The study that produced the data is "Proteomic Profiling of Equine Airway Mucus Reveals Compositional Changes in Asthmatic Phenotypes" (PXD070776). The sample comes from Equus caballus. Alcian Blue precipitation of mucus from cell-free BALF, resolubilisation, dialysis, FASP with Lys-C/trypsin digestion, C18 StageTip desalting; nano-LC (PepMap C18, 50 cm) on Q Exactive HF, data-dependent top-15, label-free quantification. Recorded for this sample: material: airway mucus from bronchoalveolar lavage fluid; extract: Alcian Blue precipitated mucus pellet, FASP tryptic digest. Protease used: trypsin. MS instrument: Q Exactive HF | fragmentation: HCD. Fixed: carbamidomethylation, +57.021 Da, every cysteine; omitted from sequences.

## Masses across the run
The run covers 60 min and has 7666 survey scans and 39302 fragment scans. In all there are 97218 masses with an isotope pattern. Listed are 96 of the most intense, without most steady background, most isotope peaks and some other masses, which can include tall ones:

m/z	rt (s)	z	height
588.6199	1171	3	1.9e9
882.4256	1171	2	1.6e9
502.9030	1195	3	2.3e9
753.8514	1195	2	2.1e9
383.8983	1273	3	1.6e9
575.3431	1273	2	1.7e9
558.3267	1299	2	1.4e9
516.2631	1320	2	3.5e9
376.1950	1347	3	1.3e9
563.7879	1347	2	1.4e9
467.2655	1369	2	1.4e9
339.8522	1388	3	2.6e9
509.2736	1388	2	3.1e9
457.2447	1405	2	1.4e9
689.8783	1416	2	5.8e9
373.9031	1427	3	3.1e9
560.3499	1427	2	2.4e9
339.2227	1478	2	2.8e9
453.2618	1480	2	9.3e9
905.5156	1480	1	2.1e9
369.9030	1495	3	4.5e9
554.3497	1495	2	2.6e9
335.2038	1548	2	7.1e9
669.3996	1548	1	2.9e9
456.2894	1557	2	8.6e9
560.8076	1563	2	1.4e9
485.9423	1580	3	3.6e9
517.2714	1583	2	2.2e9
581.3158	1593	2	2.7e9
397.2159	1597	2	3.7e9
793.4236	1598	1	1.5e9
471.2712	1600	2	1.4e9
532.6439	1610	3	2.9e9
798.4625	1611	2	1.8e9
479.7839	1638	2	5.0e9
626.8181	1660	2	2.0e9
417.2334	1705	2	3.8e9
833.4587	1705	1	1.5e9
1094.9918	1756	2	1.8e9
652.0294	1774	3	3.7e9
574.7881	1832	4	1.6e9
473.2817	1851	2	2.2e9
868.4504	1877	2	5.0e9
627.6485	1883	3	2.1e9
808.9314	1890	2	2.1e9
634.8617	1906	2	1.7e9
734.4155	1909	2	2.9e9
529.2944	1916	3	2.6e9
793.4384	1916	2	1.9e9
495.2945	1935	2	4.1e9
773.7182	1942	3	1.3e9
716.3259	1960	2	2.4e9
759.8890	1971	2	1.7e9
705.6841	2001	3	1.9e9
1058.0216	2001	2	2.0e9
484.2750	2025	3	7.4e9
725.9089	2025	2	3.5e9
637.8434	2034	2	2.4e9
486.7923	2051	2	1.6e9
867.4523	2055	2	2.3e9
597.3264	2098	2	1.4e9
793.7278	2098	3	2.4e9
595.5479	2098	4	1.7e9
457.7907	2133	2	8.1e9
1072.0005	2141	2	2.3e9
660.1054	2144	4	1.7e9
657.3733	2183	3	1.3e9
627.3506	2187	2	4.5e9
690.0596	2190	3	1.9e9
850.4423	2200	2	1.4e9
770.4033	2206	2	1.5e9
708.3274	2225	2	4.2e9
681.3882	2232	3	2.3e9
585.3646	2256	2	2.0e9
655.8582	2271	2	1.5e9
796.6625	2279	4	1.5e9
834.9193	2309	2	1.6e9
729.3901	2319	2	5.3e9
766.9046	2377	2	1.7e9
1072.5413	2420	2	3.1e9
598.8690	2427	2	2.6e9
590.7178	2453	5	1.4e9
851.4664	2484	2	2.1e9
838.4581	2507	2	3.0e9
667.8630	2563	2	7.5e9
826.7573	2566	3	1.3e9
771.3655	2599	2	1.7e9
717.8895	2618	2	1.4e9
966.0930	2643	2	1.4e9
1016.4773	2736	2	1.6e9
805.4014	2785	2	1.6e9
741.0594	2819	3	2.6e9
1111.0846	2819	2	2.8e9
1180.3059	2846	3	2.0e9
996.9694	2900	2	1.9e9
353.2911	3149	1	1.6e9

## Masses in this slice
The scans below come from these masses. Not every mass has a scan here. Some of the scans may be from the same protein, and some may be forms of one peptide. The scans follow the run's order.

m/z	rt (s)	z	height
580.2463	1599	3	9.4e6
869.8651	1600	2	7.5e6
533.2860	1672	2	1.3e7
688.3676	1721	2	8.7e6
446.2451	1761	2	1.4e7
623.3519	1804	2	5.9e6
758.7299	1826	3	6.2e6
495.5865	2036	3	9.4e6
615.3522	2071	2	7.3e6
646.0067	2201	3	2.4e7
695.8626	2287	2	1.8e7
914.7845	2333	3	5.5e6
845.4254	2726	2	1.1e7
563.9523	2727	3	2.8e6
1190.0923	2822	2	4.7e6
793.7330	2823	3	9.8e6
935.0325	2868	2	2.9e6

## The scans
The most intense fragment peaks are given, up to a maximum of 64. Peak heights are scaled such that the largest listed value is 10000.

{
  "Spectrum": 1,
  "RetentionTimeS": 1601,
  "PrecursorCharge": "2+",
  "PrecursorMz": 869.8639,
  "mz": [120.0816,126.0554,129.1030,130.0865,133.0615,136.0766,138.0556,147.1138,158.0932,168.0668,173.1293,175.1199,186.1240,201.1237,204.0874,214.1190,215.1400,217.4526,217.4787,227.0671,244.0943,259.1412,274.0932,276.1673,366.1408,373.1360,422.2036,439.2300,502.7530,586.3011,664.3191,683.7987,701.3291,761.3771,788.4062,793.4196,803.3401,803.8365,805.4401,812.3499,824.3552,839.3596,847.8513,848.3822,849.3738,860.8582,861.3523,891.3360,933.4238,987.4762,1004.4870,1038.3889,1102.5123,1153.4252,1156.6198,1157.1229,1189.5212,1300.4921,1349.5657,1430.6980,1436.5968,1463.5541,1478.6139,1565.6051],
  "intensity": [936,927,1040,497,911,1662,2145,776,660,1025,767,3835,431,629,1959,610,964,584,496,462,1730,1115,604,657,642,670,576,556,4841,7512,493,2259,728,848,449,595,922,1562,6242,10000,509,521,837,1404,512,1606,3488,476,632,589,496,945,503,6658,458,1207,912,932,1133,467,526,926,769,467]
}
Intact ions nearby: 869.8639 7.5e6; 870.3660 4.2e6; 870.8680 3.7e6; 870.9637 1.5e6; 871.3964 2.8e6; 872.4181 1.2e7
Best hit: DQECSDRFDFYTR
Reliability: confident
Interpreted peaks: 120.0816 [imm. F], 136.0766 [imm. Y], 158.0932 [y1-NH3], 175.1199 [y1], 227.0671 [b2-NH3], 244.0943 [b2], 259.1412 [y2-NH3], 276.1673 [y2], 373.1360 [b3], 422.2036 [y3-NH3], 439.2300 [y3], 502.7530 [y7^2+], 586.3011 [y4], 683.7987 [y10^2+], 701.3291 [y5], 803.3401 [y12-H2O^2+], 803.8365 [y12-NH3^2+], 812.3499 [y12^2+], 860.8582 [prec-H2O^2+], 861.3523 [prec-NH3^2+], 891.3360 [b7], 987.4762 [y7-NH3], 1004.4870 [y7], 1038.3889 [b8], 1102.5123 [y8-NH3], 1153.4252 [b9], 1189.5212 [y9-NH3], 1300.4921 [b10], 1349.5657 [y10-NH3], 1463.5541 [b11], 1478.6139 [y11-NH3]

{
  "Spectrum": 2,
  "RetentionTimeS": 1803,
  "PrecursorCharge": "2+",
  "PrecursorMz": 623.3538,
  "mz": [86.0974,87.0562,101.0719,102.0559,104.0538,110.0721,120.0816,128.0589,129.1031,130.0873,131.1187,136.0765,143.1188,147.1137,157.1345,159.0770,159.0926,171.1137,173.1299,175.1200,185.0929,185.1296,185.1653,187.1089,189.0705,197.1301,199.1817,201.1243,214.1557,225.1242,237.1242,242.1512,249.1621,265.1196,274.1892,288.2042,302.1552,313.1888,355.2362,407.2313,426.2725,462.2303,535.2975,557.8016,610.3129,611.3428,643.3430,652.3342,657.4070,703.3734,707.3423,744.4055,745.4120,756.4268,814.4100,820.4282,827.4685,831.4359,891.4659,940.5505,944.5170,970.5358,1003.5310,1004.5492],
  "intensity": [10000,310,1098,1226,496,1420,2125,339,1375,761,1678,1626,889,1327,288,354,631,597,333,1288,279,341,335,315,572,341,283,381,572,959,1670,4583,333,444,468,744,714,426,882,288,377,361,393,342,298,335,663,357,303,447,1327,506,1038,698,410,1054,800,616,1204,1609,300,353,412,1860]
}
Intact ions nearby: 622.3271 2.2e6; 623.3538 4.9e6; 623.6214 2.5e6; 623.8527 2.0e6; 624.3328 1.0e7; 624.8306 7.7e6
Best hit: IQLALGDQM[+15.9949]LK
Reliability: confident
Interpreted peaks: 86.0974 [imm. L/I], 101.0719 [imm. Q], 104.0538 [imm. M], 129.1031 [y1-H2O], 130.0873 [y1-NH3], 143.1188 [int(LG-CO)], 147.1137 [y1], 157.1345 [int(LA-CO)], 171.1137 [int(LG)], 185.1296 [int(LA)], 214.1557 [a2], 225.1242 [b2-NH3], 242.1512 [b2], 313.1888 [int(QLA)], 355.2362 [b3], 407.2313 [y3], 426.2725 [b4], 535.2975 [y4], 557.8016 [y10-H2O^2+], 643.3430 [y6-CH4SO], 707.3423 [y6], 756.4268 [y7-CH4SO], 820.4282 [y7], 827.4685 [y8-CH4SO], 891.4659 [y8], 940.5505 [y9-CH4SO], 1004.5492 [y9]

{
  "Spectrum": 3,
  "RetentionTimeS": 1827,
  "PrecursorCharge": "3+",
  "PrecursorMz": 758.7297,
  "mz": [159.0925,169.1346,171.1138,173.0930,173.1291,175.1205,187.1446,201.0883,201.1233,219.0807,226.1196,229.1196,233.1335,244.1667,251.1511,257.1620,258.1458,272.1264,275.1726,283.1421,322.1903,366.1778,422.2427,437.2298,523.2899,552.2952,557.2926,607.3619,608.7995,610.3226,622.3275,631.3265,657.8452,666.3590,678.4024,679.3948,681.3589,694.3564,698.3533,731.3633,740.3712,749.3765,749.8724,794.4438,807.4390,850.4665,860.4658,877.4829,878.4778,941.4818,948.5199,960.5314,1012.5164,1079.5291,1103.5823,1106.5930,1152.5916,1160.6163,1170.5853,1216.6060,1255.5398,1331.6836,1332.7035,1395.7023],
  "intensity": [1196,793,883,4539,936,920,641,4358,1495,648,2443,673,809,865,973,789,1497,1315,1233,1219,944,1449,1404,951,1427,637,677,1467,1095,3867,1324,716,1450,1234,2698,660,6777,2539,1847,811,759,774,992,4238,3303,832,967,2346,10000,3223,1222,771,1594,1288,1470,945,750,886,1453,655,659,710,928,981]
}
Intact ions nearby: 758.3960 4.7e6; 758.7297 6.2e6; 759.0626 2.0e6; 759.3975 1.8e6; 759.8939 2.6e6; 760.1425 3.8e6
Best hit: AEATALHLAPQGTAM[+15.9949]IASTFQK as its M+1 isotope
Reliability: confident
Interpreted peaks: 173.0930 [a2], 201.0883 [b2], 219.0807 [int(AM[+15.9949])], 226.1196 [int(PQ)], 251.1511 [int(LH)], 257.1620 [y2-H2O], 258.1458 [y2-NH3], 272.1264 [b3], 275.1726 [y2], 283.1421 [int(PQG)], 322.1903 [int(ALH)], 422.2427 [y3], 523.2899 [y4], 552.2952 [b11^2+], 557.2926 [b6], 610.3226 [y5], 622.3275 [b13-H2O^2+], 631.3265 [b13^2+], 657.8452 [b14-H2O^2+], 666.3590 [a7], 681.3589 [y6], 694.3564 [b7], 698.3533 [y13^2+], 731.3633 [b15-H2O^2+], 740.3712 [b15^2+], 794.4438 [y7], 807.4390 [b8], 860.4658 [b9-H2O], 877.4829 [y8-CH4SO], 878.4778 [b9], 941.4818 [y8], 948.5199 [y9-CH4SO], 1012.5164 [y9], 1103.5823 [b11], 1106.5930 [y11-CH4SO], 1160.6163 [b12], 1170.5853 [y11], 1332.7035 [b14], 1395.7023 [y13]

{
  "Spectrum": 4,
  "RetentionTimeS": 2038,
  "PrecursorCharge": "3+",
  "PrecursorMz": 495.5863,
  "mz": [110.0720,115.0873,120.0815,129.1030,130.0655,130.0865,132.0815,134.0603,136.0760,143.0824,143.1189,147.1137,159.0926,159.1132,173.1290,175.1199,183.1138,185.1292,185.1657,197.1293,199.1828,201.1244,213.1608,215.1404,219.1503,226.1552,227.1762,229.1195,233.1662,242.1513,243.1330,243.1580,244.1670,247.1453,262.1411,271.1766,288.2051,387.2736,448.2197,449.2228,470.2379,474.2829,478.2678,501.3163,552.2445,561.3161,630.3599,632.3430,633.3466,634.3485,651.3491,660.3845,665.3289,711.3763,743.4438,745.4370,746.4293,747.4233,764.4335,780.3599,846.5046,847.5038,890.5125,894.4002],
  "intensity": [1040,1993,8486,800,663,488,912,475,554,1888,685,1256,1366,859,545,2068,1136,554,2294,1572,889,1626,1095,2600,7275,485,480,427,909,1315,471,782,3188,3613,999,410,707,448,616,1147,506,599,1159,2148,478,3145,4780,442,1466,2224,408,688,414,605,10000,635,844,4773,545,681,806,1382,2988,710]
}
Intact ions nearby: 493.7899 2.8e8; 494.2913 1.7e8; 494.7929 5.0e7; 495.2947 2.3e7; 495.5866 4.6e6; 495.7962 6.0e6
Best hit: N[+0.9840]GIHELDNISFPK
Reliability: fairly confident
Interpreted peaks: 110.0720 [imm. H], 120.0815 [imm. F], 129.1030 [y1-H2O], 130.0865 [y1-NH3], 147.1137 [y1], 226.1552 [y2-H2O], 244.1670 [y2], 478.2678 [y4], 552.2445 [b5], 665.3289 [b6], 780.3599 [b7], 894.4002 [b8]

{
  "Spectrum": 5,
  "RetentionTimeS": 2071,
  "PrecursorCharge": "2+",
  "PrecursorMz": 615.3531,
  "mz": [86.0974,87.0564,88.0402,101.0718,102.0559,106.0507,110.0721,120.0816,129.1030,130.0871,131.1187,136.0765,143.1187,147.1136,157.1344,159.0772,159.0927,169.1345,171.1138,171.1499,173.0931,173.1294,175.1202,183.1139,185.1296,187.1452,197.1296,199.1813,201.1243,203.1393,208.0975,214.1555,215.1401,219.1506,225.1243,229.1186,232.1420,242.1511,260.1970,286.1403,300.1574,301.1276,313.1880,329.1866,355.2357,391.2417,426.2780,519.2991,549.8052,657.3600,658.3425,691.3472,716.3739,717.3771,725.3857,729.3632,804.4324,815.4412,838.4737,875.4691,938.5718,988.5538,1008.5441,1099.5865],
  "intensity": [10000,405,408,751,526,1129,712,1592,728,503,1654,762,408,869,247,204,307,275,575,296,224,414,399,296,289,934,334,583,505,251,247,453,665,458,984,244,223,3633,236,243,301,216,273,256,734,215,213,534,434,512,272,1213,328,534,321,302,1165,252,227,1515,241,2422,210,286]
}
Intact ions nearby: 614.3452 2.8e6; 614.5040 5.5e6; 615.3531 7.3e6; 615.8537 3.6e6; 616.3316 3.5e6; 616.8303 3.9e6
Against scan 2, the neutral mass is about 16.00 Da lighter. Shared peaks include scan 2's b2, b3, b4 and y1. Shifted by that mass: that scan's y4 to 519.2991, y6 to 691.3472, y7 to 804.4324, y8 to 875.4691, y9 to 988.5538.
Best hit: IQLALGDQMLK
Reliability: confident
Interpreted peaks: 86.0974 [imm. L/I], 88.0402 [imm. D], 101.0718 [imm. Q], 129.1030 [y1-H2O], 130.0871 [y1-NH3], 143.1187 [int(LG-CO)], 147.1136 [y1], 157.1344 [int(LA-CO)], 171.1138 [int(LG)], 185.1296 [int(LA)], 214.1555 [a2], 225.1243 [b2-NH3], 242.1511 [b2], 260.1970 [y2], 286.1403 [int(LGD)], 313.1880 [int(QLA)], 355.2357 [b3], 391.2417 [y3], 426.2780 [b4], 519.2991 [y4], 549.8052 [y10-H2O^2+], 691.3472 [y6], 804.4324 [y7], 875.4691 [y8], 988.5538 [y9], 1099.5865 [y10-NH3]

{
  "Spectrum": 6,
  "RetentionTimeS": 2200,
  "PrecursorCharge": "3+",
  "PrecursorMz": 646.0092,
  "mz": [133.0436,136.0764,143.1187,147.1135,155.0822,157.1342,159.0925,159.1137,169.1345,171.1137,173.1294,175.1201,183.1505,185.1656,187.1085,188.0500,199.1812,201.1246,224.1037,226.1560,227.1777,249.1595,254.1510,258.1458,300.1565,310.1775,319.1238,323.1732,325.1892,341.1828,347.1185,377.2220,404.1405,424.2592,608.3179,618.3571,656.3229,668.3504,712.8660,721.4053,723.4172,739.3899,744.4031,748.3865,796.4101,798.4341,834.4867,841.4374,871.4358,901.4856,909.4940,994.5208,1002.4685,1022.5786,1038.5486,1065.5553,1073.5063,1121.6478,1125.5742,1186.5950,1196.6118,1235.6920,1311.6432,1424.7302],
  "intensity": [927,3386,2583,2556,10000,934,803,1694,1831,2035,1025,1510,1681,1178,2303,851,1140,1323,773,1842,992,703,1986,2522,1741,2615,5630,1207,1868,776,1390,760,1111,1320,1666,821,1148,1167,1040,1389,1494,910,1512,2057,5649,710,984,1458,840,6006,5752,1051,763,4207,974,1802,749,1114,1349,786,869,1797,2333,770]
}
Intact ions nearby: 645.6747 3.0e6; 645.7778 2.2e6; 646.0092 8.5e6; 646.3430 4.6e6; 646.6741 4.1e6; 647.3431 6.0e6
Best hit: CWGSPINVILGAHNIER
Reliability: fairly confident
Interpreted peaks: 133.0436 [a1], 159.0925 [imm. W], 175.1201 [y1], 319.1238 [a2], 325.1892 [int(PIN)], 347.1185 [b2], 404.1405 [b3], 424.2592 [int(PINV)], 668.3504 [y5], 723.4172 [y13^2+], 739.3899 [y6], 796.4101 [y7], 909.4940 [y8], 1022.5786 [y9], 1121.6478 [y10], 1235.6920 [y11]
Likely interfering peptide: GPVSVAIDASHPSFFLYK [z=3] - 147.1135 [y1], 155.0822 [b2], 254.1510 [b3], 310.1775 [y2], 341.1828 [b4], 901.4856 [y7], 1038.5486 [y8], 1125.5742 [y9], 1196.6118 [y10], 1311.6432 [y11], 1424.7302 [y12]

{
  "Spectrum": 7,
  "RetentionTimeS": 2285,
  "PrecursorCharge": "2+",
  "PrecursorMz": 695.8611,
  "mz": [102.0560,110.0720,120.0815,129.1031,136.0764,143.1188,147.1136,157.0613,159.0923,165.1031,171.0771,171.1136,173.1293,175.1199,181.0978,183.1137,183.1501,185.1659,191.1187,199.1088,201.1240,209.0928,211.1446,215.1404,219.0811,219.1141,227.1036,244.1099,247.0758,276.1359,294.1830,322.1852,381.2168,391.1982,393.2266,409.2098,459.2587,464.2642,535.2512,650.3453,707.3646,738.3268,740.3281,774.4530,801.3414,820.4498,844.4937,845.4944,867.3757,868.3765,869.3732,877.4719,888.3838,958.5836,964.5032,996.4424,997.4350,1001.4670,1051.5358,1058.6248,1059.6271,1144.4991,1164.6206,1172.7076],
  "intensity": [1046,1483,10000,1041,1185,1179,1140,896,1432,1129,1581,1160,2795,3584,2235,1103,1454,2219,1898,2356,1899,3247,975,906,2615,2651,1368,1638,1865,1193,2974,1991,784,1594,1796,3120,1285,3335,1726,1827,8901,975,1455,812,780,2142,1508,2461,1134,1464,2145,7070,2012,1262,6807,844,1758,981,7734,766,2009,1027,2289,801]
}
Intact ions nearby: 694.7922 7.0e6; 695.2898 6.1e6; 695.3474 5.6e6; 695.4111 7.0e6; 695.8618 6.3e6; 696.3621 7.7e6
Best hit: EPLSSGLGWAAFR
Reliability: confident
Interpreted peaks: 102.0560 [a1], 120.0815 [imm. F], 143.1188 [int(GL-CO)], 159.0923 [imm. W], 171.1136 [int(GL)], 173.1293 [int(LS-CO)], 175.1199 [y1], 183.1137 [int(LS-H2O)], 183.1501 [int(PL-CO)], 191.1187 [int(AF-CO)], 199.1088 [a2], 201.1240 [int(LS)], 209.0928 [b2-H2O], 211.1446 [int(PL)], 219.1141 [int(AF)], 227.1036 [b2], 244.1099 [int(GW)], 322.1852 [y2], 393.2266 [y3], 409.2098 [b4-H2O], 464.2642 [y4], 650.3453 [y5], 707.3646 [y6], 820.4498 [y7], 877.4719 [y8], 964.5032 [y9], 1051.5358 [y10], 1164.6206 [y11]

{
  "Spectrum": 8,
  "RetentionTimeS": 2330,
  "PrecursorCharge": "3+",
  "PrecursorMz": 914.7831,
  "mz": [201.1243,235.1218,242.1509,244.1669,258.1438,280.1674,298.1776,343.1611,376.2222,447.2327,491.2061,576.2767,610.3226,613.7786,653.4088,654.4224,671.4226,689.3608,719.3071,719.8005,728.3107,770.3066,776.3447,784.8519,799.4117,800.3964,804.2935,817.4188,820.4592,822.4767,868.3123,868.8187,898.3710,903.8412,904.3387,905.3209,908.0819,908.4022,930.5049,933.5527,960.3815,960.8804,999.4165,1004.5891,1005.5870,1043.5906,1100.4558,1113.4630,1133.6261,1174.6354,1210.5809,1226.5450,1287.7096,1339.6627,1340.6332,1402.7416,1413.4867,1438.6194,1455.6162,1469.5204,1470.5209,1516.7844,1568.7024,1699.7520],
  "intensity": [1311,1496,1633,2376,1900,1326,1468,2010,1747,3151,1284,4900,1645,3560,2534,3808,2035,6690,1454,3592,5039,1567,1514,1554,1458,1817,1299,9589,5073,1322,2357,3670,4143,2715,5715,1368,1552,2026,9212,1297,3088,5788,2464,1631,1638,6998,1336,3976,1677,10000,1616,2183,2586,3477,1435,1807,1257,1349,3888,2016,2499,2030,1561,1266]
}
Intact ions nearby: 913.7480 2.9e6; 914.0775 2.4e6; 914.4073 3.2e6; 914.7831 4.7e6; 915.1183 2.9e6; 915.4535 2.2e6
Best hit: HPEYDQQTNLNDIMLLQLENSAR
Reliability: confident
Interpreted peaks: 235.1218 [b2], 242.1509 [int(LQ)], 343.1611 [int(LND)], 447.2327 [y4], 491.2061 [b8-H2O^2+], 576.2767 [y5], 613.7786 [b10^2+], 689.3608 [y6], 719.3071 [b12-H2O^2+], 719.8005 [b12-NH3^2+], 728.3107 [b12^2+], 770.3066 [b6], 776.3447 [b13-NH3^2+], 784.8519 [b13^2+], 799.4117 [y7-H2O], 800.3964 [y7-NH3], 817.4188 [y7], 898.3710 [b7], 930.5049 [y8], 999.4165 [b8], 1043.5906 [y9], 1113.4630 [b9], 1174.6354 [y10], 1226.5450 [b10], 1287.7096 [y11], 1402.7416 [y12], 1455.6162 [b12], 1516.7844 [y13], 1568.7024 [b13], 1699.7520 [b14]

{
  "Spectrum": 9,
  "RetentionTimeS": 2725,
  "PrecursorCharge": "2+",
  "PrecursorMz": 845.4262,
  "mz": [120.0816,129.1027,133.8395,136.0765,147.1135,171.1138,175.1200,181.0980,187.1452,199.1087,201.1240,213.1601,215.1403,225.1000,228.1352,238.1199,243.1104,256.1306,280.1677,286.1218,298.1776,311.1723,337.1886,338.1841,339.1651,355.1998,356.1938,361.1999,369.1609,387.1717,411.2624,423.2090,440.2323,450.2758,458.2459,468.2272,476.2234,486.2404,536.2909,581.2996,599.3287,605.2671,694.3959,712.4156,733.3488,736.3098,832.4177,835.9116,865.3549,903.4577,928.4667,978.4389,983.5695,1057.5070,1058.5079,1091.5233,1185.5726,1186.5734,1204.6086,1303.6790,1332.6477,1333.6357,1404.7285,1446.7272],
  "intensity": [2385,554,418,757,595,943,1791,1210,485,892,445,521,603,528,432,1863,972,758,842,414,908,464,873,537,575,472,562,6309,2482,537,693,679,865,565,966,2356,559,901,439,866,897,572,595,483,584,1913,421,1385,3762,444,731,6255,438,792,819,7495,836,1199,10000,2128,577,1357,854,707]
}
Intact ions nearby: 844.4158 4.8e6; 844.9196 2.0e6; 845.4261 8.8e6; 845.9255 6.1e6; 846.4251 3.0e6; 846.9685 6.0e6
Best hit: MGPTVLLIEMEDWR
Reliability: confident
Interpreted peaks: 171.1138 [int(PT-CO)], 175.1200 [y1], 181.0980 [int(PT-H2O)], 199.1087 [int(PT)], 201.1240 [int(TV)], 213.1601 [int(VL)], 238.1199 [int(GPT-H2O)], 256.1306 [int(GPT)], 280.1677 [int(PTV-H2O)], 286.1218 [b3], 298.1776 [int(PTV)], 355.1998 [int(GPTV)], 361.1999 [y2], 369.1609 [b4-H2O], 387.1717 [b4], 411.2624 [int(PTVL)], 458.2459 [a5], 468.2272 [b5-H2O], 476.2234 [y3], 486.2404 [b5], 599.3287 [b6], 605.2671 [y4], 694.3959 [b7-H2O], 712.4156 [b7], 736.3098 [y5], 865.3549 [y6], 978.4389 [y7], 1091.5233 [y8], 1204.6086 [y9], 1303.6790 [y10], 1404.7285 [y11]

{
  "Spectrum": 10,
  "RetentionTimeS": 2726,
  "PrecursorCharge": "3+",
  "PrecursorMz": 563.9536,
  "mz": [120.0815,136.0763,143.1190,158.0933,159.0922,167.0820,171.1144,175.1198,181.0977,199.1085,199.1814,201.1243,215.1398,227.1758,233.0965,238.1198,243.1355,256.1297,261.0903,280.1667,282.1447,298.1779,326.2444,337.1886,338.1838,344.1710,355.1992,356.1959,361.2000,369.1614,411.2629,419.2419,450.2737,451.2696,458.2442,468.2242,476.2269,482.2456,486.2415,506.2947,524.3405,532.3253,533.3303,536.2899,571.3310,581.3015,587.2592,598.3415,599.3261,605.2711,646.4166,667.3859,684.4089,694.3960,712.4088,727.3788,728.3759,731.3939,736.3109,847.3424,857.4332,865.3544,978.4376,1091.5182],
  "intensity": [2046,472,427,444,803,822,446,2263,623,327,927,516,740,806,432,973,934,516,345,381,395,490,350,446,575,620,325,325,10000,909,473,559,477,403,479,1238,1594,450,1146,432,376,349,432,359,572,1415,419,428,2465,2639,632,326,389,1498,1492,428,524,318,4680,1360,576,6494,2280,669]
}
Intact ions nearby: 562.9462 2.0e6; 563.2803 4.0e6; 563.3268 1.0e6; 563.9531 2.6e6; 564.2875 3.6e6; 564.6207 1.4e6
The same neutral mass as scan 9, at another charge and at about the same time. Recurring here: that scan's y1, y2, y3, y4, y5, y6, y7 and y8.
Best hit: MGPTVLLIEMEDWR
Reliability: confident
Interpreted peaks: 158.0933 [y1-NH3], 159.0922 [imm. W], 171.1144 [int(PT-CO)], 175.1198 [y1], 181.0977 [int(PT-H2O)], 199.1085 [int(PT)], 199.1814 [int(LL-CO)], 201.1243 [int(TV)], 215.1398 [int(IE-CO)], 227.1758 [int(LL)], 233.0965 [int(EM-CO)], 238.1198 [int(GPT-H2O)], 243.1355 [int(IE)], 256.1297 [int(GPT)], 261.0903 [int(EM)], 280.1667 [int(PTV-H2O)], 298.1779 [int(PTV)], 326.2444 [int(VLL)], 344.1710 [y2-NH3], 355.1992 [int(GPTV)], 361.2000 [y2], 369.1614 [b4-H2O], 411.2629 [int(PTVL)], 458.2442 [a5], 468.2242 [b5-H2O], 476.2269 [y3], 486.2415 [b5], 571.3310 [a6], 587.2592 [y4-H2O], 599.3261 [b6], 605.2711 [y4], 694.3960 [b7-H2O], 712.4088 [b7], 736.3109 [y5], 847.3424 [y6-H2O], 865.3544 [y6], 978.4376 [y7], 1091.5182 [y8]

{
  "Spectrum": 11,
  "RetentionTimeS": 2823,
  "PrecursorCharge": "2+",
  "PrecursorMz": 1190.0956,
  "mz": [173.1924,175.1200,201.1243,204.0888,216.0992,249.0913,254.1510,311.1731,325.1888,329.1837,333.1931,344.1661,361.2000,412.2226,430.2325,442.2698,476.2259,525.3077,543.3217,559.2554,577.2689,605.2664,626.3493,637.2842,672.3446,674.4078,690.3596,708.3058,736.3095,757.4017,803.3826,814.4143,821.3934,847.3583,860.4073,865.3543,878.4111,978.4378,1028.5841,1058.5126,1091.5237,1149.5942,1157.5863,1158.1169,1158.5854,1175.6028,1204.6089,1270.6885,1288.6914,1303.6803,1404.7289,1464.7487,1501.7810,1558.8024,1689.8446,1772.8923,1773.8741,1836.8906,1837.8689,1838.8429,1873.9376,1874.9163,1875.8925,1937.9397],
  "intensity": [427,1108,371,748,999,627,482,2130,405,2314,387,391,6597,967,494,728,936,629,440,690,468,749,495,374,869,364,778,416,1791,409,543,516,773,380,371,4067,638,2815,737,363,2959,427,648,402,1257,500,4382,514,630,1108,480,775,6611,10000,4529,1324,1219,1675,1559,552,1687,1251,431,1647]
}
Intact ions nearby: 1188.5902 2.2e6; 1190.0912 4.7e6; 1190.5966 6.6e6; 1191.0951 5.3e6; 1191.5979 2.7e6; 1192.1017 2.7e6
Compared with scan 10, the neutral mass is about 689.34 Da heavier. Shared peaks include scan 10's y1, y2, y3, y4, y5, y6, y7 and y8.
Best hit: ISQLTM[+15.9949]MGPTVLLIEMEDWR
Reliability: confident
Interpreted peaks: 175.1200 [y1], 201.1243 [b2], 216.0992 [int(SQ)], 249.0913 [int(TM[+15.9949])], 311.1731 [b3-H2O], 329.1837 [b3], 361.2000 [y2], 430.2325 [int(SQLT)], 442.2698 [b4], 476.2259 [y3], 525.3077 [b5-H2O], 543.3217 [b5], 605.2664 [y4], 672.3446 [b6-H2O], 690.3596 [b6], 736.3095 [y5], 803.3826 [b7-H2O], 814.4143 [b8-CH4SO], 821.3934 [b7], 860.4073 [b8-H2O], 865.3543 [y6], 878.4111 [b8], 978.4378 [y7], 1058.5126 [b10-H2O], 1091.5237 [y8], 1157.5863 [b11-H2O], 1204.6089 [y9], 1303.6803 [y10], 1404.7289 [y11], 1501.7810 [y12], 1558.8024 [y13], 1689.8446 [y14], 1836.8906 [y15], 1873.9376 [y16-CH4SO], 1937.9397 [y16]

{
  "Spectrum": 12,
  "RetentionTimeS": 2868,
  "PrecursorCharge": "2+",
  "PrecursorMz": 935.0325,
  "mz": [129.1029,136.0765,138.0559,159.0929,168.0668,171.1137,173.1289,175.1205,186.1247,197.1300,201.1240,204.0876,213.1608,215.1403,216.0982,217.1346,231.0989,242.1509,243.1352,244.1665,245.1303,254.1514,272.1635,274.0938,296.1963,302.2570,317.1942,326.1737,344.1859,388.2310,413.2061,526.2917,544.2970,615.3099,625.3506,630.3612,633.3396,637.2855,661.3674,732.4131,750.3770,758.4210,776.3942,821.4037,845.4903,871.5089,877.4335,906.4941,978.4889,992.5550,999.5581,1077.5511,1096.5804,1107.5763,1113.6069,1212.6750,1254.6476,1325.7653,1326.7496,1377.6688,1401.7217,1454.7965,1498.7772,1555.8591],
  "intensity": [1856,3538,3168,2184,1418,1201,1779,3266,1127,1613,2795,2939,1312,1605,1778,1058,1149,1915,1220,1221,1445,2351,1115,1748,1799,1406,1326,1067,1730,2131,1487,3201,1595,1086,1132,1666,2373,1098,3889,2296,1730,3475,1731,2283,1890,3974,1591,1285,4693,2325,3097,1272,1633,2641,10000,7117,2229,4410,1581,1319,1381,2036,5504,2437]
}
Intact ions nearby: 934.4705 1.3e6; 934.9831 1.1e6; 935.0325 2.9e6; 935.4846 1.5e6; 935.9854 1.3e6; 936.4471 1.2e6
Best hit: LSITELVNQLQEIAAAR
Reliability: confident
Interpreted peaks: 173.1289 [a2], 175.1205 [y1], 201.1240 [b2], 296.1963 [b3-H2O], 317.1942 [y3], 326.1737 [int(ITE-H2O)], 344.1859 [int(ITE)], 388.2310 [y4], 526.2917 [b5-H2O], 544.2970 [b5], 630.3612 [y6], 758.4210 [y7], 871.5089 [y8], 999.5581 [y9], 1096.5804 [y10-NH3], 1113.6069 [y10], 1212.6750 [y11], 1325.7653 [y12], 1454.7965 [y13], 1555.8591 [y14]

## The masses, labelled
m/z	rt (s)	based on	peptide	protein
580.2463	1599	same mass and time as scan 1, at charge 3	DQECSDRFDFYTR	CTSG
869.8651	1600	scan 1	DQECSDRFDFYTR	CTSG
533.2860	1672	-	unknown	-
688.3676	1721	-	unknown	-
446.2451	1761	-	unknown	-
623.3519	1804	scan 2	IQLALGDQM[+15.9949]LK	ICAM3
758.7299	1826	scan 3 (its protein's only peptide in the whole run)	AEATALHLAPQGTAM[+15.9949]IASTFQK as its M+1 isotope	C8G (rests on one peptide)
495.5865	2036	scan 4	N[+0.9840]GIHELDNISFPK	PSMB2
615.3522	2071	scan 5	IQLALGDQMLK	ICAM3
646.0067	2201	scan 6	CWGSPINVILGAHNIER	CTSG
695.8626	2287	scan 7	EPLSSGLGWAAFR	ICAM3
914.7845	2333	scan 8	HPEYDQQTNLNDIMLLQLENSAR	CTSG
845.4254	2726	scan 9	MGPTVLLIEMEDWR	FGB
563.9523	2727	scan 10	MGPTVLLIEMEDWR	FGB
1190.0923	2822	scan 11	ISQLTM[+15.9949]MGPTVLLIEMEDWR	FGB
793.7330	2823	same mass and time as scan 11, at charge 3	ISQLTM[+15.9949]MGPTVLLIEMEDWR	FGB
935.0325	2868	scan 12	LSITELVNQLQEIAAAR	GAK

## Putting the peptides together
- Scans 1, 6 and 8: 3 peptides of Cathepsin G (CTSG, A0A5F5PKL6). These scans cover residues 65-81, 97-119 and 169-181 of its 256 residues.
- Scans 2, 5 and 7: 2 peptides of Tyrosine kinase 2 (ICAM3, F6SIE2). These scans cover residues 73-85 and 262-272 of its 554 residues.
- Scans 9, 10 and 11: 2 peptides of Fibrinogen beta chain (FGB, F6PH38). These scans cover residues 333-352 of its 495 residues.